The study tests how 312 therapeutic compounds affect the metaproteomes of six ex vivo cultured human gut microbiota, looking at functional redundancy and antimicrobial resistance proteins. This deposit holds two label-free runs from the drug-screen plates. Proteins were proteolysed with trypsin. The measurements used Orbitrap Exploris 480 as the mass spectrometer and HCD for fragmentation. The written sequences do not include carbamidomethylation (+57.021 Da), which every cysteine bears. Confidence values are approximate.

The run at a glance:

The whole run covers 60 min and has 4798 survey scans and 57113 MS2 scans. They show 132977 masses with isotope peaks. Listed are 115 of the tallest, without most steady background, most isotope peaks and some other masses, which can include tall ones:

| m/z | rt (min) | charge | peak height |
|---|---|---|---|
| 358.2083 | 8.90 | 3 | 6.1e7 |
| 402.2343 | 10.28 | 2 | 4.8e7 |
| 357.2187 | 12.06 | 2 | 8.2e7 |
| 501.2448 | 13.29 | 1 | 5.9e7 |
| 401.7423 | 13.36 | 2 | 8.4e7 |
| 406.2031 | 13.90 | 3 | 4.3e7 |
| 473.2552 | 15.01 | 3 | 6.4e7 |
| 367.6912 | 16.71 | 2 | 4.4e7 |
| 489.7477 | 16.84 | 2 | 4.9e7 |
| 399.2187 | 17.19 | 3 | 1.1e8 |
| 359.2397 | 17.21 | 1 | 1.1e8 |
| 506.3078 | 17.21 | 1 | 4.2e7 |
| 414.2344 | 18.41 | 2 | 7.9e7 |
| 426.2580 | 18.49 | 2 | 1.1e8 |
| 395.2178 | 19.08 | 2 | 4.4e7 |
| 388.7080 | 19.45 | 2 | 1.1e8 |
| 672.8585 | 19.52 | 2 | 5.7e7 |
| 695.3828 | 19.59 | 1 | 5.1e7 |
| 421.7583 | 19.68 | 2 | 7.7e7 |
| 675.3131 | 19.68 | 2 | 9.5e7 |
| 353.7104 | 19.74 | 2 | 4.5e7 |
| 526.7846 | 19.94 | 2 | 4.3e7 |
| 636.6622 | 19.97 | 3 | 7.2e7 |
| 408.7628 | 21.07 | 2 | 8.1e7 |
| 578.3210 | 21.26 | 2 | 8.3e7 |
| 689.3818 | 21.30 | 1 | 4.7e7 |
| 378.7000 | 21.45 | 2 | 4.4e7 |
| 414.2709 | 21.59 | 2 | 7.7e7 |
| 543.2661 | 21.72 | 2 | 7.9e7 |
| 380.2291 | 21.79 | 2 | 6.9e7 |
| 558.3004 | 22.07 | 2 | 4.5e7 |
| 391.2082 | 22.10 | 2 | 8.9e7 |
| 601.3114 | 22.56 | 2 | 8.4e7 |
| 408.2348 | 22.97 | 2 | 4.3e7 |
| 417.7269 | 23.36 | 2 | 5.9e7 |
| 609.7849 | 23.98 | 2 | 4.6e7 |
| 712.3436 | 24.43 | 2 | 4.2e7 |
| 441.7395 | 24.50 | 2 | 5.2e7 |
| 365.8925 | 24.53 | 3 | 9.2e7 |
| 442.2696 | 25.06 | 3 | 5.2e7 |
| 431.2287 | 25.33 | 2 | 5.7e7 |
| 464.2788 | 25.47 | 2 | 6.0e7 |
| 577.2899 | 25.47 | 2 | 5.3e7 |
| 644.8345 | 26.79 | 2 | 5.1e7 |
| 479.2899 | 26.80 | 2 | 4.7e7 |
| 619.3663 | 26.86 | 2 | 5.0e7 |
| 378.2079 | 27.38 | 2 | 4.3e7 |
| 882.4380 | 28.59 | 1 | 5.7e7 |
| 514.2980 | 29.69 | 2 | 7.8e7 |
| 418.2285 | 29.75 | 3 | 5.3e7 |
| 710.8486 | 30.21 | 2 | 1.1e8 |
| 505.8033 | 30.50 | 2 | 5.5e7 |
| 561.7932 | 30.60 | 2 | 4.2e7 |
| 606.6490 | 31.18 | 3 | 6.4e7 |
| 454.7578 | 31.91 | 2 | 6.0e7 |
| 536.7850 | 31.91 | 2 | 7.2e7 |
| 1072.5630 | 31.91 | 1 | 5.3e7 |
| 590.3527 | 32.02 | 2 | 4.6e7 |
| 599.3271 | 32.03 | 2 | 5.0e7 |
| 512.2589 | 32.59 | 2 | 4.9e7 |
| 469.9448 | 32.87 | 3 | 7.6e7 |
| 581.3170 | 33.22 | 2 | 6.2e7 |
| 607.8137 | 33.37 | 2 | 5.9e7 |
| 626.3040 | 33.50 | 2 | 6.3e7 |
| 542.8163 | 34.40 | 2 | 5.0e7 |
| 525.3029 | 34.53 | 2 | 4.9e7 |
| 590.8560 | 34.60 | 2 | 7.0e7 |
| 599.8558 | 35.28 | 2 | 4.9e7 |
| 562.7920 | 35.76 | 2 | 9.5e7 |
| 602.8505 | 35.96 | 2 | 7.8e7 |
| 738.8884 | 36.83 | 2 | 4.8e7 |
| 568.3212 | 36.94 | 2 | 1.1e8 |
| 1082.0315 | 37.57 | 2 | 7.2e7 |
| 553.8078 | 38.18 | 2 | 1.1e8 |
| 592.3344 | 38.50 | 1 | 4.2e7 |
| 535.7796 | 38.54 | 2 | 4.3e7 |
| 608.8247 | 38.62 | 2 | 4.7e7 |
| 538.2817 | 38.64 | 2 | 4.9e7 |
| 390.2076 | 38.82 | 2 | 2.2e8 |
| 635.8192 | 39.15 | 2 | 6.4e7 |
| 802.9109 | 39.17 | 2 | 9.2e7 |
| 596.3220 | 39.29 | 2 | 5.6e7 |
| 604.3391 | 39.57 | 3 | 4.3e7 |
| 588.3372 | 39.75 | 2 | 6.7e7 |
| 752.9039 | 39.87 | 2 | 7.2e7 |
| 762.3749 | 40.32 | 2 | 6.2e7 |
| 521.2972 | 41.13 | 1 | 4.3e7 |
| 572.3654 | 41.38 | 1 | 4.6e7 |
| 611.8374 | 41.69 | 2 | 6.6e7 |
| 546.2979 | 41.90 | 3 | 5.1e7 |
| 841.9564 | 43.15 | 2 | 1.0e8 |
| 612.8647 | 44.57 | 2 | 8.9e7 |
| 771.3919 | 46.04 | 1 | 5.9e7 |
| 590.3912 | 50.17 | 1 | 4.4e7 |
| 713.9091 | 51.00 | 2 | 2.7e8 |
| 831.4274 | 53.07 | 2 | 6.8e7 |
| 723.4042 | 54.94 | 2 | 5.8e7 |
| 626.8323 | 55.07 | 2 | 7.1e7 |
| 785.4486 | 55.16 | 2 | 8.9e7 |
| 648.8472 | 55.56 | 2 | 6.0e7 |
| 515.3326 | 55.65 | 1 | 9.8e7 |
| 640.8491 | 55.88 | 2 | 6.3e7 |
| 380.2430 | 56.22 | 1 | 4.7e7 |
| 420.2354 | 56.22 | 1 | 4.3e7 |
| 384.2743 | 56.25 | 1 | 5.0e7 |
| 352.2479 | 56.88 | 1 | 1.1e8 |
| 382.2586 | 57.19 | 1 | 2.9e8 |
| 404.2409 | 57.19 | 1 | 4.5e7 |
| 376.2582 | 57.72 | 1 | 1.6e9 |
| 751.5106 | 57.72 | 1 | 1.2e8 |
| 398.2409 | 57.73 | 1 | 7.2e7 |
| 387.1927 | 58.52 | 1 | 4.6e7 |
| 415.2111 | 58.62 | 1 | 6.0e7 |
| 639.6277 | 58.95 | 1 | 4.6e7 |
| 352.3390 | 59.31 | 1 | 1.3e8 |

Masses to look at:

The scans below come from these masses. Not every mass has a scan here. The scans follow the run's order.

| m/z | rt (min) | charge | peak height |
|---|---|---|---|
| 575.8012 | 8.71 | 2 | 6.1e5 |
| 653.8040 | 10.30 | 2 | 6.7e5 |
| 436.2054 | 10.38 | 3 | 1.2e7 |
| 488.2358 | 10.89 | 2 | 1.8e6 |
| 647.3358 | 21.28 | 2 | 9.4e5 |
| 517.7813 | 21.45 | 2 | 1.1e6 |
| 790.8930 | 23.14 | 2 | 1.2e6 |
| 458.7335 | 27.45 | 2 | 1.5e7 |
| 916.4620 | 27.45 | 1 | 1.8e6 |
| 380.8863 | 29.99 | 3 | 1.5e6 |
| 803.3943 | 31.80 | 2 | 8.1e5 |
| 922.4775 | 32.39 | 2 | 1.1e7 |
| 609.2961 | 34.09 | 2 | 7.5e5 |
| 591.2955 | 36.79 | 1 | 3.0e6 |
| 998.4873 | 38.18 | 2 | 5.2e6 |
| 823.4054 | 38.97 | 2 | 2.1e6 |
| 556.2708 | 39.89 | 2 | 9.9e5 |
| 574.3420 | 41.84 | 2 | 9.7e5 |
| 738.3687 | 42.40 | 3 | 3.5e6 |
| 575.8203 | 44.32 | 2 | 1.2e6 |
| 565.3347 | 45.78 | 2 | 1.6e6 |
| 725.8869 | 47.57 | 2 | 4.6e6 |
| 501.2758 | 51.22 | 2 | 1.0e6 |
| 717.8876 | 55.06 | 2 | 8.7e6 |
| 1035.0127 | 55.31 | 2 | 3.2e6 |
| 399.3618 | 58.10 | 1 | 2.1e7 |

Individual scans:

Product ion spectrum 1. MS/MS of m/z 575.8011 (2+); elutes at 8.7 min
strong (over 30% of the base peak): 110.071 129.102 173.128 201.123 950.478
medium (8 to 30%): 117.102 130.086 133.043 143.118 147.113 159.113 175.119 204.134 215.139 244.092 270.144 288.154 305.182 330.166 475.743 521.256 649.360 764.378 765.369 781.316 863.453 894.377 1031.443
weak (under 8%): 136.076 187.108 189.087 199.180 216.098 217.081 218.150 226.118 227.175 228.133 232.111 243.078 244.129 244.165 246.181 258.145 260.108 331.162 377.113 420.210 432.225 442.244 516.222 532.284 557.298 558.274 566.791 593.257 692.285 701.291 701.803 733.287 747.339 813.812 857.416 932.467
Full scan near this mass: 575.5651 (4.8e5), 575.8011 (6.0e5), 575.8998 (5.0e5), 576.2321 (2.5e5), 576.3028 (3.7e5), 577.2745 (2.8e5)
Labelled peaks: y1 +K at 147.113; y4 +SGE at 420.210; y5 +T at 521.256; y7 +DK at 764.378; y8 +V at 863.453; y8^2 at 432.225; y9 +S at 950.478; y9^2 at 475.743; y10^2 +L at 532.284; b2 +SL at 201.123; b3 +S at 288.154; y1-H2O at 129.102; y1-NH3 at 130.086; y2-H2O at 258.145; y9-H2O at 932.467; b3-H2O at 270.144; a2 at 173.128; precursor-H2O^2 at 566.791; internal SV-CO at 159.113; internal SV at 187.108; internal TS at 189.087; internal DK at 244.129
Hits:
  SLSVDKTSGEK 99%

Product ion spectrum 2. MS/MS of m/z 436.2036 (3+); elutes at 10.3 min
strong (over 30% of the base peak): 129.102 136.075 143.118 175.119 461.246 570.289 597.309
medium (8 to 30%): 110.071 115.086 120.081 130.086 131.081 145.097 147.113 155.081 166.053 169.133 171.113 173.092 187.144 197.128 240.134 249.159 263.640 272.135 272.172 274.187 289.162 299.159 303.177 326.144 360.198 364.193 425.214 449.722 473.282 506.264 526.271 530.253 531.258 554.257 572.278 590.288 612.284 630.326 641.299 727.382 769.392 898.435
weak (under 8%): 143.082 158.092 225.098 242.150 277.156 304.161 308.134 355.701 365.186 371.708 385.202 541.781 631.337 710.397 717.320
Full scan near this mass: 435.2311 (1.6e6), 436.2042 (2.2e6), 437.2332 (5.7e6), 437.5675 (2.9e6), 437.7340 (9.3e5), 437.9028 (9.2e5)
Labelled peaks: y1 +R at 175.119; y2 +N at 289.162; y3 +A at 360.198; y4 +T at 461.246; y5 +E at 590.288; b3 +TSH at 326.144; b4 +V at 425.214; b5 +E at 554.257; b6 +Y at 717.320; y1-NH3 at 158.092; y2-NH3 at 272.135; y5-H2O at 572.278; b3-H2O at 308.134; immonium H at 110.071; immonium Y at 136.075
Hits:
  TSHVEYETANR 99%

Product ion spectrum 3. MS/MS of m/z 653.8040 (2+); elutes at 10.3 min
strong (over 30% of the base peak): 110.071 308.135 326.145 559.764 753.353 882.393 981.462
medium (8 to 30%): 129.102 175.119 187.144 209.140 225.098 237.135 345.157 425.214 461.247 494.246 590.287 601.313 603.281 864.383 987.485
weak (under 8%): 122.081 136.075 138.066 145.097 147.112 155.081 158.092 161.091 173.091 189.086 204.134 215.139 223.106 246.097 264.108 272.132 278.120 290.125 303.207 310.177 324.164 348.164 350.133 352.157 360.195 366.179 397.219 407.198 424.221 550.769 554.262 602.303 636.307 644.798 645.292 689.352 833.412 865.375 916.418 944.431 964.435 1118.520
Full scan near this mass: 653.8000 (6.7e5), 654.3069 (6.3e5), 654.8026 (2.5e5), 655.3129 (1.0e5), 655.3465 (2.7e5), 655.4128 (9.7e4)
Same neutral mass as scan 2, at another charge and at about the same time. Recurring here: scan 2's b3, b4, b5, y1, y3, y4 and y5.
Labelled peaks: y1 +R at 175.119; y3 +AN at 360.195; y4 +T at 461.247; y5 +E at 590.287; y6 +Y at 753.353; y7 +E at 882.393; y8 +V at 981.462; y9 +H at 1118.520; y9^2 at 559.764; y10^2 +S at 603.281; b2 +TS at 189.086; b3 +H at 326.145; b4 +V at 425.214; b5 +E at 554.262; y1-NH3 at 158.092; y2-NH3 at 272.132; y7-H2O at 864.383; y7-NH3 at 865.375; y8-NH3 at 964.435; b3-H2O at 308.135; a2 at 161.091; a4 at 397.219; precursor-H2O^2 at 644.798; precursor-NH3^2 at 645.292; internal TA-CO at 145.097; internal TA-H2O at 155.081; internal TA at 173.091; internal HV-CO at 209.140; internal SH at 225.098; internal HV at 237.135; internal SHV at 324.164; internal HVE-H2O at 348.164; internal HVE at 366.179; immonium H at 110.071; immonium Y at 136.075
Hits:
  TSHVEYETANR 99%

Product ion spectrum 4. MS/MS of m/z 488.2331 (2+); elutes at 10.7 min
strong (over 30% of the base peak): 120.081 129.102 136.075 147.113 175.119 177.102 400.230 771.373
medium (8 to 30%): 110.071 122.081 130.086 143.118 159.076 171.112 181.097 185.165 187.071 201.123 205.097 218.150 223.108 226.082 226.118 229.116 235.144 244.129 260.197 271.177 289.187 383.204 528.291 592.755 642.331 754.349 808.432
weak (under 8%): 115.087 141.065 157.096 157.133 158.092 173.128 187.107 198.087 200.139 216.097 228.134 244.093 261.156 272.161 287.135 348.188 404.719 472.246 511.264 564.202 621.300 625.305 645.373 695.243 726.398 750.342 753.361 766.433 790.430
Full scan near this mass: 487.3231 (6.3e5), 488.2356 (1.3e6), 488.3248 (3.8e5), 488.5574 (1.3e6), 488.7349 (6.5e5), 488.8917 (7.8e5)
Labelled peaks: y1 +R at 175.119; y3 +PQ at 400.230; y4 +Q at 528.291; y5 +N at 642.331; y6 +E at 771.373; b2 +GF at 205.097; y1-NH3 at 158.092; y3-NH3 at 383.204; y4-NH3 at 511.264; y5-NH3 at 625.305; y6-H2O at 753.361; y6-NH3 at 754.349; a2 at 177.102; immonium F at 120.081
Hits:
  GFENQPQR 90%

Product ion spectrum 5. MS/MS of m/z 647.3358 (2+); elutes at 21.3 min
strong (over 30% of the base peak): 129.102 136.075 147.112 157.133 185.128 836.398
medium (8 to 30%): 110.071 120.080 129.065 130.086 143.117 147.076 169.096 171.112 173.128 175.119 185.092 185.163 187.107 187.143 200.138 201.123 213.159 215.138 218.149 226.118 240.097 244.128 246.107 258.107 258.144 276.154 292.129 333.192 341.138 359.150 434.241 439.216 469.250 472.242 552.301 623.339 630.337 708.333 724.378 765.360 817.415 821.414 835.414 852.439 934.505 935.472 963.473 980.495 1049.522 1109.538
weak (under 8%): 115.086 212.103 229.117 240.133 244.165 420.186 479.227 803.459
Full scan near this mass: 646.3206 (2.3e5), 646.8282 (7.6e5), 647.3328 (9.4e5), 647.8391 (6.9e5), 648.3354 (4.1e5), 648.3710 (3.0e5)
Labelled peaks: y1 +K at 147.112; y2 +E at 276.154; y3 +Y at 439.216; y4 +L at 552.301; y5 +A at 623.339; y6 +T at 724.378; y7 +Q at 852.439; y8 +Q at 980.495; y9 +E at 1109.538; b2 +AI at 185.128; y1-H2O at 129.102; y1-NH3 at 130.086; y2-H2O at 258.144; y7-NH3 at 835.414; y8-NH3 at 963.473; a2 at 157.133; immonium Y at 136.075
Hits:
  AIEQQTALYEK 99%

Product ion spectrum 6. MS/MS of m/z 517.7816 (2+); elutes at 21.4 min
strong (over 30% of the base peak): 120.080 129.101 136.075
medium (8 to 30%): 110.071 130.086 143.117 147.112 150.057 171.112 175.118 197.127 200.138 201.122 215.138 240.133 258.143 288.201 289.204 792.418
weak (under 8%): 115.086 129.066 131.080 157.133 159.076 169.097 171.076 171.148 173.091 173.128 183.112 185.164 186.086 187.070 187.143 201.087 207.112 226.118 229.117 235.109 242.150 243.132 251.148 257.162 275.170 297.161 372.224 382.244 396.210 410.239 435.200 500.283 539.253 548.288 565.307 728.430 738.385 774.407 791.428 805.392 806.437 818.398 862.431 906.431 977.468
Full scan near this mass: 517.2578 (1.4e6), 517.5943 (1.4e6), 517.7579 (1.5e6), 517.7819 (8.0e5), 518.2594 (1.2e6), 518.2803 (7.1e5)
Labelled peaks: y1 +K at 147.112; y2 +Q at 275.170; y7 at 792.418; b2 +EI at 243.132; y1-H2O at 129.101; y1-NH3 at 130.086; y2-H2O at 257.162; y2-NH3 at 258.143; y7-CH4SO at 728.430; y7-H2O at 774.407; a2 at 215.138
Hits:
  EISAM(ox)VLQK 35%

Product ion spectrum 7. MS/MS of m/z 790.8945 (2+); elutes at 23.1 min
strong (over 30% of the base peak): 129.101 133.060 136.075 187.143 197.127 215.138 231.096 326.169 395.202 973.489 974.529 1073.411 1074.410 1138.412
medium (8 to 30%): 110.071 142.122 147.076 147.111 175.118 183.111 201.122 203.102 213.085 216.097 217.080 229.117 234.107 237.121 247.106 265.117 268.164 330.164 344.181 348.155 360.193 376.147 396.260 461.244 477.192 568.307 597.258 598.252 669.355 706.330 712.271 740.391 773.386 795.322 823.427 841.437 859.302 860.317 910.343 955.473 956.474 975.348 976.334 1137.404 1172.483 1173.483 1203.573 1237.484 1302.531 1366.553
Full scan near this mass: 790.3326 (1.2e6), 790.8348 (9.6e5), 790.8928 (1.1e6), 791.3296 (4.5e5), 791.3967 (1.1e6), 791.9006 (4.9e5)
Labelled peaks: y1 +N at 133.060; y2 +T at 234.107; y7 at 706.330; y10 +PGL at 973.489; y12 +TE at 1203.573; b2 +IT at 215.138; y2-H2O at 216.097; y2-NH3 at 217.080; y10-H2O at 955.473; b2-H2O at 197.127; b3-H2O at 360.193; a2 at 187.143; internal PGL at 268.164; internal PGLK at 396.260; internal PGLKGD at 568.307; immonium Y at 136.075
Hits:
  ITYTEPGLKGDTATN 90%

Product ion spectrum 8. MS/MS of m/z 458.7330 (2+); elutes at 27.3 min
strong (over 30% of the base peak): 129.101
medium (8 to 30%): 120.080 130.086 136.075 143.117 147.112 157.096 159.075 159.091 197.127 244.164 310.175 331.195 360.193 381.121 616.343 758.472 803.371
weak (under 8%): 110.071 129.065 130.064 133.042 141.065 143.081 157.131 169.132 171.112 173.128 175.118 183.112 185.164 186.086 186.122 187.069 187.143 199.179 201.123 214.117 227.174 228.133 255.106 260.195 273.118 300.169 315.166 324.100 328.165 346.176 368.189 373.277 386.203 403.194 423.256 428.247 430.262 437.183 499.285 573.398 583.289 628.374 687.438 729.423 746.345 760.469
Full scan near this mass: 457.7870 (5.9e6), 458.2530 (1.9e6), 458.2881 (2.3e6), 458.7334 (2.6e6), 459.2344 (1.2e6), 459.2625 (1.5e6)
Labelled peaks: y1 +K at 147.112; y2 +Y at 310.175; y3 +L at 423.256; y4 +C at 583.289; y5 +Y at 746.345; y6 +G at 803.371; b2 +LG at 171.112; y1-H2O at 129.101; y1-NH3 at 130.086; a2 at 143.117; internal GYC at 381.121; internal YCL at 437.183; immonium C(cam) at 133.042; immonium Y at 136.075
Hits:
  LGYCLYK 99%

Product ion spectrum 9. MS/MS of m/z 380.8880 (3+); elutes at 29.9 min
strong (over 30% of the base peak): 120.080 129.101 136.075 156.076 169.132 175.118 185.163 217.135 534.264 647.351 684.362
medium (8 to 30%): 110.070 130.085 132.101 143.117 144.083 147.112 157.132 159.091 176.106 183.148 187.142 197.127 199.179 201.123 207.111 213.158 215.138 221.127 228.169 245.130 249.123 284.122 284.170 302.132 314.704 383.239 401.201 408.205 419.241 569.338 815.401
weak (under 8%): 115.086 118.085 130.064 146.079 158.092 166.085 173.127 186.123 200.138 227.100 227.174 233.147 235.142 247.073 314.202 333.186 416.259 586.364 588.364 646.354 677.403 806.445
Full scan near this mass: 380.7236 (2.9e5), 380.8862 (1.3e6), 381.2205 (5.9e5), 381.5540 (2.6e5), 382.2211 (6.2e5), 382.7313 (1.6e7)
Labelled peaks: y1 +H at 156.076; y2 +K at 284.170; y3 +V at 383.239; y5 +SV at 569.338; y6 +D at 684.362; y7 +M at 815.401; y7^2 at 408.205; b2 +LV at 213.158; a2 at 185.163; internal DSV-H2O at 284.122; internal DSV at 302.132; internal DSVV at 401.201; immonium H at 110.070
Hits:
  LVLMDSVVKH 99%

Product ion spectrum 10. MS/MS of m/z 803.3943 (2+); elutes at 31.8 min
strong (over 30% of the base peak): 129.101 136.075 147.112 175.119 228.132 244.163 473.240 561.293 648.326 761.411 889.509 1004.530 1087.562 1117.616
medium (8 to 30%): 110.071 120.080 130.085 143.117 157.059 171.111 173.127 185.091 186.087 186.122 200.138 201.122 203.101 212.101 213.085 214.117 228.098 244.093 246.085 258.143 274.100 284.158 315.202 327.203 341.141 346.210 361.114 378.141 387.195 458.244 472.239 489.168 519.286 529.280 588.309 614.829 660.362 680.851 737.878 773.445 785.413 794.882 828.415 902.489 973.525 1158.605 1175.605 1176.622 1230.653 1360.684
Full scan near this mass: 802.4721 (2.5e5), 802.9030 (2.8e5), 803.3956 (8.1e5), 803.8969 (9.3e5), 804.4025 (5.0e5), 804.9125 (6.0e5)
Labelled peaks: y1 +R at 175.119; y5 at 561.293; y6 +V at 660.362; y7 +L at 773.445; y8 +E at 902.489; y9 +A at 973.525; y10 +N at 1087.562; y11 +A at 1158.605; y13 +SD at 1360.684; b2-H2O at 157.059; b3-H2O at 228.098; precursor-NH3^2 at 794.882; internal ASD at 274.100
Hits:
  SSASDANAELVGDITR 99%

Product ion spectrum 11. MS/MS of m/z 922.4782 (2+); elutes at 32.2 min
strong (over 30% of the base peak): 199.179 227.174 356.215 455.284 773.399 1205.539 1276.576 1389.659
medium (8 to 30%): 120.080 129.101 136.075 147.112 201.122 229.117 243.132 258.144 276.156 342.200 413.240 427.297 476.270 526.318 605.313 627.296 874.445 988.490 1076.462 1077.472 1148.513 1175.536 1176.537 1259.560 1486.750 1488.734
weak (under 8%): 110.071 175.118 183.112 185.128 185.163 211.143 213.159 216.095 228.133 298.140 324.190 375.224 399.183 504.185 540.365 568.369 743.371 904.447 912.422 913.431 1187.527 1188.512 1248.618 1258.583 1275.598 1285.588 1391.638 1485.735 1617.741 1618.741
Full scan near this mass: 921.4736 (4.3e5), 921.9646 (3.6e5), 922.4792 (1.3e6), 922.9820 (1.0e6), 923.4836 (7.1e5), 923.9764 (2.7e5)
Labelled peaks: y1 +K at 147.112; y2 +E at 276.156; y3 +V at 375.224; y4 +T at 476.270; y5 +E at 605.313; y7 +PA at 773.399; y8 +T at 874.445; y9 +N at 988.490; y10 +C at 1148.513; y11 +G at 1205.539; y12 +A at 1276.576; y13 +I at 1389.659; y14 +V at 1488.734; b2 +LI at 227.174; b3 +E at 356.215; b4 +V at 455.284; b5 +I at 568.369; y1-H2O at 129.101; y2-H2O at 258.144; y11-H2O at 1187.527; y11-NH3 at 1188.512; y12-NH3 at 1259.560; a2 at 199.179; internal TV-H2O at 183.112; internal IA at 185.128; internal VI-CO at 185.163; internal TV at 201.122; internal VI at 213.159; internal NT at 216.095; internal EV at 229.117; internal IE at 243.132; internal PAE at 298.140; internal IEV-H2O at 324.190; internal IEV at 342.200; internal TPAE at 399.183; internal EVIA at 413.240; internal PAETVE at 627.296
Hits:
  LIEVIAGCNTPAETVEK 99%

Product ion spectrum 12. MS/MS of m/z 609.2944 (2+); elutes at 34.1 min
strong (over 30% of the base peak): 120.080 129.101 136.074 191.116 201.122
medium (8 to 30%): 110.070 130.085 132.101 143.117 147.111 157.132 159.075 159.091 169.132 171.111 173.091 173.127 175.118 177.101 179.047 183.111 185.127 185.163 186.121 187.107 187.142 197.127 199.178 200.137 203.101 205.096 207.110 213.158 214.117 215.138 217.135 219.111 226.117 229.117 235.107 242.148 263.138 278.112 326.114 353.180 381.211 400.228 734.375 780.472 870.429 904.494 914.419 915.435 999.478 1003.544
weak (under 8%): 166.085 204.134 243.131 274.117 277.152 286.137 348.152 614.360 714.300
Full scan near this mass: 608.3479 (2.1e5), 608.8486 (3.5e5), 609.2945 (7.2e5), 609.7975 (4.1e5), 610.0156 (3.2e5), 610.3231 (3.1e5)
Labelled peaks: none made
Hits: no reliable match

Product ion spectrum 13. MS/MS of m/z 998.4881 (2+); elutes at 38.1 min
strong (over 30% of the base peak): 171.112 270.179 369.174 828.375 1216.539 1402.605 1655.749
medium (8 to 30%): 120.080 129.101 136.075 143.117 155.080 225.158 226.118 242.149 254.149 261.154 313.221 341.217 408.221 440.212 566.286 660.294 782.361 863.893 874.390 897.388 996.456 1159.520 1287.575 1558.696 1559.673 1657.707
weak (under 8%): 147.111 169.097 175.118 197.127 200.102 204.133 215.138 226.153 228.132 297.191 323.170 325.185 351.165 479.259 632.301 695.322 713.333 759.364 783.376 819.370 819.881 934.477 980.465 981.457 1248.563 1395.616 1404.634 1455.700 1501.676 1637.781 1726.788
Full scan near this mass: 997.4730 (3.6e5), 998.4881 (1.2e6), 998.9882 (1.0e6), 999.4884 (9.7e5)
Labelled peaks: none made
Hits: no confident match

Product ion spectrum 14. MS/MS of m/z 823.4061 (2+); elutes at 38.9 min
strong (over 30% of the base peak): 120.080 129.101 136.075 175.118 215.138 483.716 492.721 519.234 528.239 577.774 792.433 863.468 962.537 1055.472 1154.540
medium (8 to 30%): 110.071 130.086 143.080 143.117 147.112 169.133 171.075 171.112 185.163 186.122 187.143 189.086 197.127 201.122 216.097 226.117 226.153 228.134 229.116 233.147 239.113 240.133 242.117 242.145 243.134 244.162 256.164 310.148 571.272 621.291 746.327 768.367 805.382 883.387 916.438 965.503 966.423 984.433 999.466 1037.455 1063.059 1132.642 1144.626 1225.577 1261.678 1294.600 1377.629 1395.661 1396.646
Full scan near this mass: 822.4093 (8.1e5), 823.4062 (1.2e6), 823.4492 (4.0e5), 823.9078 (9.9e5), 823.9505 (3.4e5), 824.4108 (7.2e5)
Labelled peaks: y2 +IT at 233.147; b2 +TH at 239.113; b3 +A at 310.148; b6 +PVD at 621.291; b7 +F at 768.367; b8 +D at 883.387; b9 +T at 984.433; b9^2 at 492.721; b10 +A at 1055.472; b10^2 at 528.239; b11 +V at 1154.540; b11^2 at 577.774; b12 +A at 1225.577; y2-H2O at 215.138; b9-H2O at 966.423; b9-H2O^2 at 483.716; b10-H2O at 1037.455; b10-H2O^2 at 519.234; b13-H2O at 1294.600; internal AV-CO at 143.117; internal PV-CO at 169.133; internal ST-H2O at 171.075; internal AV at 171.112; internal ST at 189.086; internal PV at 197.127; immonium H at 110.071; immonium F at 120.080
Hits:
  THAPVDFDTAVASTIT 99%

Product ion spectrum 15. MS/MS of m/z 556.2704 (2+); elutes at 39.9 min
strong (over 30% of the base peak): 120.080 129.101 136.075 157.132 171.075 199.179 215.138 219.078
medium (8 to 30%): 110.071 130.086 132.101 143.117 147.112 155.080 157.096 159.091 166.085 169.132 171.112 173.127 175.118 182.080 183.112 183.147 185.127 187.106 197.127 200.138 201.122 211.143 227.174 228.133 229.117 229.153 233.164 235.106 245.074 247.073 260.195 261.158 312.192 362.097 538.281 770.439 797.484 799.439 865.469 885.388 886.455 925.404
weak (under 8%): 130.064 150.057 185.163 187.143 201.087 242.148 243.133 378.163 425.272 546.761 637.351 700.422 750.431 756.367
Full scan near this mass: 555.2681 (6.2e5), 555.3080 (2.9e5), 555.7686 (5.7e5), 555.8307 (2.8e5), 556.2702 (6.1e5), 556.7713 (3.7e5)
Labelled peaks: y1 +K at 147.112; y2 +L at 260.195; y4 +YD at 538.281; y5 +V at 637.351; y6 +I at 750.431; y7 +D at 865.469; b2 +DM at 247.073; b3 +D at 362.097; y1-H2O at 129.101; y1-NH3 at 130.086; a2 at 219.078; immonium Y at 136.075
Hits:
  DMDIVYDLK 45%
  DMDLVYDLK 45%

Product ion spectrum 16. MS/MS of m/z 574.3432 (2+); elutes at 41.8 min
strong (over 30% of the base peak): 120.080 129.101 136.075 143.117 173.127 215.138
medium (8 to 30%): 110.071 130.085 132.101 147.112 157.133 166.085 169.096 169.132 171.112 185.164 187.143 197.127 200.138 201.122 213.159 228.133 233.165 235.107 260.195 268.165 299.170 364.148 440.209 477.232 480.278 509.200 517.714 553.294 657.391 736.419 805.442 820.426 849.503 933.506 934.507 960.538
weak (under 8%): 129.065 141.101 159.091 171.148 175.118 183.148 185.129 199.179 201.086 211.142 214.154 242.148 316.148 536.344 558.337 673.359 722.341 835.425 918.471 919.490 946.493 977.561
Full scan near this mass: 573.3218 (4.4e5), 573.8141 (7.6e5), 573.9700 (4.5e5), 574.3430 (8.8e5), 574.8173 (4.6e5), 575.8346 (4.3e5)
Labelled peaks: y1 +K at 147.112; y2 +I at 260.195; y4 +YL at 536.344; y6 +AE at 736.419; y7 +I at 849.503; y8 +Q at 977.561; b2 +AV at 171.112; b3 +Q at 299.170; y1-H2O at 129.101; y1-NH3 at 130.085; y8-NH3 at 960.538; y8-H2O^2 at 480.278; a2 at 143.117; internal AEY at 364.148; internal IAEY at 477.232; immonium Y at 136.075
Hits:
  AVQIAEYLIK 50%
  AVQIAEYLLK 50%

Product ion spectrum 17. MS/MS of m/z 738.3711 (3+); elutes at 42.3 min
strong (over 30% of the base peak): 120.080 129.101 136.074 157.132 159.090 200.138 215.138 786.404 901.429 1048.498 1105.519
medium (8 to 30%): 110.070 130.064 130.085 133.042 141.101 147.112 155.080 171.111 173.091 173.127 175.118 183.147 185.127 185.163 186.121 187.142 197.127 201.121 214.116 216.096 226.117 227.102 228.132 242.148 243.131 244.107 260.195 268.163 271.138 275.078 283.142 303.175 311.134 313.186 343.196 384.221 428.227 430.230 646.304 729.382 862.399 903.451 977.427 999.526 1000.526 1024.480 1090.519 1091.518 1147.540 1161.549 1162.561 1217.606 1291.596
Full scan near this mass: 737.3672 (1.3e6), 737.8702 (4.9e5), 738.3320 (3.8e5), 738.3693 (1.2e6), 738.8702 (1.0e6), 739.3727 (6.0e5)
Labelled peaks: y1 +K at 147.112; y2 +L at 260.195; b2 +EL at 243.131; y1-H2O at 129.101; y1-NH3 at 130.085; a2 at 215.138; immonium F at 120.080; immonium Y at 136.074
Hits:
  ELLTAAGYTQDDIKGFDDLK 60%
  AVGDDLANNAAKVAKDNNGDLK 5%

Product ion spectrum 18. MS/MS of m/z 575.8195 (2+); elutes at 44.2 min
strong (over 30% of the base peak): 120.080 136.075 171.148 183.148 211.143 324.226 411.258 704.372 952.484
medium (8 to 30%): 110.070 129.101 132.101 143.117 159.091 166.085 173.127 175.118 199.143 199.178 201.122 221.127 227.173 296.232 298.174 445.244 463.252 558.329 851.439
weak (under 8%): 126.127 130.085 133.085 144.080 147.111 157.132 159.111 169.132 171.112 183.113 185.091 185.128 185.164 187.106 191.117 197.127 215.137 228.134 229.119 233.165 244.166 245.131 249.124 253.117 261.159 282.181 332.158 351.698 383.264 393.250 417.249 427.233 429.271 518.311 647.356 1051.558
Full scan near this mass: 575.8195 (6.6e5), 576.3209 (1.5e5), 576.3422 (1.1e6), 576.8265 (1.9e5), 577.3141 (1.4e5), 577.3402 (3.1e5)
Labelled peaks: y1 +R at 175.118; y4 +LMV at 518.311; y5 +E at 647.356; y6 +G at 704.372; y7 +F at 851.439; y8 +T at 952.484; y9 +V at 1051.558; b2 +VV at 199.143; b3-H2O at 282.181; a2 at 171.148; immonium F at 120.080
Hits:
  VVTFGELMVR 80%
  VVTFGEVMLR 15%

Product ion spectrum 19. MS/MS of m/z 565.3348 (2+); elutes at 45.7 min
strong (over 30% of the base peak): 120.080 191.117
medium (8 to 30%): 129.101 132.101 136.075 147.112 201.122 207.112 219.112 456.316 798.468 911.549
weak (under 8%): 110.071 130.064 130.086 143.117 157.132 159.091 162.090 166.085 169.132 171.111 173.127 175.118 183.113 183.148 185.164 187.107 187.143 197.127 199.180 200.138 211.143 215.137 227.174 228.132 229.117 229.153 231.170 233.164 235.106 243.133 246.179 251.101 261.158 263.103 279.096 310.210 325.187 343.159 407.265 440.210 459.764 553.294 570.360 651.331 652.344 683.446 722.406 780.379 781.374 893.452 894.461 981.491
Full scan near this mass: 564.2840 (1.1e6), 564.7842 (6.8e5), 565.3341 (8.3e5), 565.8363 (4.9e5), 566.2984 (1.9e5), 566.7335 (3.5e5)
Labelled peaks: y1 +K at 147.112; y2 +V at 246.179; y4 +PL at 456.316; y5 +N at 570.360; y6 +I at 683.446; y7 +D at 798.468; y8 +L at 911.549; b2 +AF at 219.112; y1-H2O at 129.101; y1-NH3 at 130.086; y2-NH3 at 229.153; a2 at 191.117; internal PL-CO at 183.148; internal IN-CO at 200.138; internal LD-CO at 201.122; internal PL at 211.143; internal IN at 228.132; internal LD at 229.117; internal FL-CO at 233.164; internal FL at 261.158; internal PLV at 310.210; internal INP at 325.187; internal DIN at 343.159; internal DINP at 440.210; immonium F at 120.080
Hits:
  AFLDINPLVK 99%

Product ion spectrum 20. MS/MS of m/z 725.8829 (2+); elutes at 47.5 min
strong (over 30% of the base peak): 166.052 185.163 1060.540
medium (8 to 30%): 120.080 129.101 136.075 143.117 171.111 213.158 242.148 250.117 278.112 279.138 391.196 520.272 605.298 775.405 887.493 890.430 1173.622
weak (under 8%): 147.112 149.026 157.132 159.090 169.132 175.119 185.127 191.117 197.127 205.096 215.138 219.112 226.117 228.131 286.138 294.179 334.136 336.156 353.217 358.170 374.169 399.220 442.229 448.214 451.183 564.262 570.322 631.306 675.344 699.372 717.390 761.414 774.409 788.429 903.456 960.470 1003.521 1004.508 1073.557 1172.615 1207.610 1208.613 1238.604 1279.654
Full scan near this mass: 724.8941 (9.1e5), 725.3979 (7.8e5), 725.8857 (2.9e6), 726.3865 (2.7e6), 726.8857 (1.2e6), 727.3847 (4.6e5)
Labelled peaks: y1 +M(ox) at 166.052; y2 +L at 279.138; y3 +G at 336.156; y4 +D at 451.183; y5 +L at 564.262; y11 at 1238.604; b2 +VL at 213.158; b4 +ND at 442.229; b5 +K at 570.322; b6 +F at 717.390; b7 +G at 774.409; b8 +I at 887.493; b11 +LDG at 1172.615; y2-CH4SO at 215.138; b6-H2O at 699.372; a2 at 185.163; internal LDG at 286.138; internal NDK at 358.170; internal DKF at 391.196; internal GILD at 399.220; internal DKFG at 448.214; immonium F at 120.080
Hits:
  VLNDKFGILDGLM(ox) 99%

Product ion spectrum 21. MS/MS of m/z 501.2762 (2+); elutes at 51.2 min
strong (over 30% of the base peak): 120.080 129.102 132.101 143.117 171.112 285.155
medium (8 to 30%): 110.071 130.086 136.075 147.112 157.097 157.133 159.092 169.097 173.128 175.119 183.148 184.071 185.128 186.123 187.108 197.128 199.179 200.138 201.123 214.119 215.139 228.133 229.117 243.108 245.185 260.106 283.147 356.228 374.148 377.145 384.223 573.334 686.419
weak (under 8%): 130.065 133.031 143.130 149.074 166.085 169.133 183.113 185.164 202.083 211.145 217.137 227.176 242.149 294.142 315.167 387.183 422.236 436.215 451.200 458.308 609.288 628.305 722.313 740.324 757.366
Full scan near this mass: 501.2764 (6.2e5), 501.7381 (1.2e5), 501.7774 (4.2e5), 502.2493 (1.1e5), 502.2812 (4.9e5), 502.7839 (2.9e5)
Labelled peaks: y1 +L at 132.101; y2 +L at 245.185; b2 +GL at 171.112; b3 +N at 285.155; b4 +V at 384.223; b7 +MQN at 757.366; y2-H2O at 227.176; a2 at 143.117; a4 at 356.228; internal MQN at 374.148
Hits:
  GLNVMQNLL 98%

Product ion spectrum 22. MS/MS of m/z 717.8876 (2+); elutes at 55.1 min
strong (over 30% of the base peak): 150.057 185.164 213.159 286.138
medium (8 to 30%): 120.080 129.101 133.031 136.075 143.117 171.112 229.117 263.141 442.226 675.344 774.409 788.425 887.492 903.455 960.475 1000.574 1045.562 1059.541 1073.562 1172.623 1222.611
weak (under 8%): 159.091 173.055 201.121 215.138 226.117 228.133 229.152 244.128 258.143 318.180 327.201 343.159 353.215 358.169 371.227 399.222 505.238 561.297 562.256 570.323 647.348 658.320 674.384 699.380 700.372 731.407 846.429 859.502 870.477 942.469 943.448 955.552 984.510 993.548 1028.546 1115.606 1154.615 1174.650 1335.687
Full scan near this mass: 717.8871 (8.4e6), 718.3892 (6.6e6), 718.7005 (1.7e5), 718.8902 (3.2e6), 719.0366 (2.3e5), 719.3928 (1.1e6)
Against scan 20, the neutral mass is about 15.99 Da lighter. Shared peaks include scan 20's b2, b4, b5, b7, b8 and b11. Shifted by that mass: scan 20's y1 to 150.057, y2 to 263.141, y11 to 1222.611.
Labelled peaks: y1 +M at 150.057; y2 +L at 263.141; y9 at 993.548; y11 +ND at 1222.611; y12 +L at 1335.687; b2 +VL at 213.159; b3 +N at 327.201; b4 +D at 442.226; b5 +K at 570.323; b7 +FG at 774.409; b8 +I at 887.492; b9 +L at 1000.574; b10 +D at 1115.606; b11 +G at 1172.623; b6-H2O at 699.380; b11-H2O at 1154.615; a2 at 185.164; a8 at 859.502; internal GI-CO at 143.117; internal GI at 171.112; internal DG at 173.055; internal LD-CO at 201.121; internal LN at 228.133; internal LD at 229.117; internal DK at 244.128; internal LDG at 286.138; internal FGI at 318.180; internal LND at 343.159; internal NDK at 358.169; internal GILD at 399.222; internal NDKF at 505.238; immonium F at 120.080
Hits:
  VLNDKFGILDGLM 99%

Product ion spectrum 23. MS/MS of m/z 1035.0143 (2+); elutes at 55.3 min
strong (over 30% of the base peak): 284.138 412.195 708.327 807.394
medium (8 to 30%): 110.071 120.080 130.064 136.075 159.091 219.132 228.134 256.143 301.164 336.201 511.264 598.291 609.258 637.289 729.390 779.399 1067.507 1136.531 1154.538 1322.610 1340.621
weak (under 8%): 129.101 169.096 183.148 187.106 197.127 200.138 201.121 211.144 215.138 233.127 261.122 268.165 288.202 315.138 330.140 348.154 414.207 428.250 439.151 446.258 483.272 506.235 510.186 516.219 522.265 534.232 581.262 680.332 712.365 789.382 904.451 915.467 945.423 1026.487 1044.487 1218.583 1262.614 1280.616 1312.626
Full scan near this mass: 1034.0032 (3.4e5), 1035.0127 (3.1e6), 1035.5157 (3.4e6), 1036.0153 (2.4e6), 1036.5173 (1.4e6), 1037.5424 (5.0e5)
Labelled peaks: y2 +SL at 219.132; y4 +QV at 446.258; y6 +PW at 729.390; y7 +W at 915.467; y10 +PYS at 1262.614; b3 +VVH at 336.201; b5 +GE at 522.265; b6 +D at 637.289; b7 +A at 708.327; b8 +V at 807.394; b9 +P at 904.451; b10 +Y at 1067.507; b11 +S at 1154.538; b12 +W at 1340.621; y2-H2O at 201.121; y4-H2O at 428.250; y6-NH3 at 712.365; b8-H2O at 789.382; b11-H2O at 1136.531; b12-H2O at 1322.610; a7 at 680.332; a8 at 779.399; a12 at 1312.626; precursor-NH3^2 at 1026.487; internal VS-H2O at 169.096; internal VS at 187.106; internal VP at 197.127; internal QV-CO at 200.138; internal QV at 228.134; internal PY-CO at 233.127; internal WP-CO at 256.143; internal PY at 261.122; internal AVP at 268.165; internal WP at 284.138; internal PYS-H2O at 330.140; internal PYS at 348.154; internal PWQ at 412.195; internal PWQV at 511.264; internal PYSW at 534.232; internal PWQVS at 598.291; immonium H at 110.071; immonium Y at 136.075; immonium W at 159.091
Hits:
  VVHGEDAVPYSWPWQVSL 99%

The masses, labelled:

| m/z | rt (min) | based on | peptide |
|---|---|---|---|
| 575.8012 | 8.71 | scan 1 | SLSVDKTSGEK |
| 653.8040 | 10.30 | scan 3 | TSHVEYETANR |
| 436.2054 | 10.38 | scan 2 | TSHVEYETANR |
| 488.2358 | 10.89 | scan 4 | GFENQPQR |
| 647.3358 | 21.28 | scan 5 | AIEQQTALYEK |
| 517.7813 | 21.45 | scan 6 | EISAM(ox)VLQK (only a guess) |
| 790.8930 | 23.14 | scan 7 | ITYTEPGLKGDTATN |
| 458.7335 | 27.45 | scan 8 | LGYCLYK |
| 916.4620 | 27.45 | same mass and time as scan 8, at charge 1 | LGYCLYK |
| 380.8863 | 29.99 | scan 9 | LVLMDSVVKH |
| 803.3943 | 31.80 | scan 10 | SSASDANAELVGDITR |
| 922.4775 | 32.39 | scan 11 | LIEVIAGCNTPAETVEK |
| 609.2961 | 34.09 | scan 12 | unknown |
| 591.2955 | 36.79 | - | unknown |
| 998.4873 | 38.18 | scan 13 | unknown |
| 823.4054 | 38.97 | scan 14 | THAPVDFDTAVASTIT |
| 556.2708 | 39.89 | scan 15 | DMDIVYDLK (I or L uncertain) |
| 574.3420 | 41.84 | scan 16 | AVQIAEYLIK (I or L uncertain) |
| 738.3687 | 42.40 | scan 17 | ELLTAAGYTQDDIKGFDDLK (uncertain) |
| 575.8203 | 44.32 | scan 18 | VVTFGELMVR (uncertain) |
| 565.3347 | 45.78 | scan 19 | AFLDINPLVK |
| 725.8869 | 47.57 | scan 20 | VLNDKFGILDGLM(ox) |
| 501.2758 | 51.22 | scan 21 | GLNVMQNLL |
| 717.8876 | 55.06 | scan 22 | VLNDKFGILDGLM |
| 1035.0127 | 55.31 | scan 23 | VVHGEDAVPYSWPWQVSL |
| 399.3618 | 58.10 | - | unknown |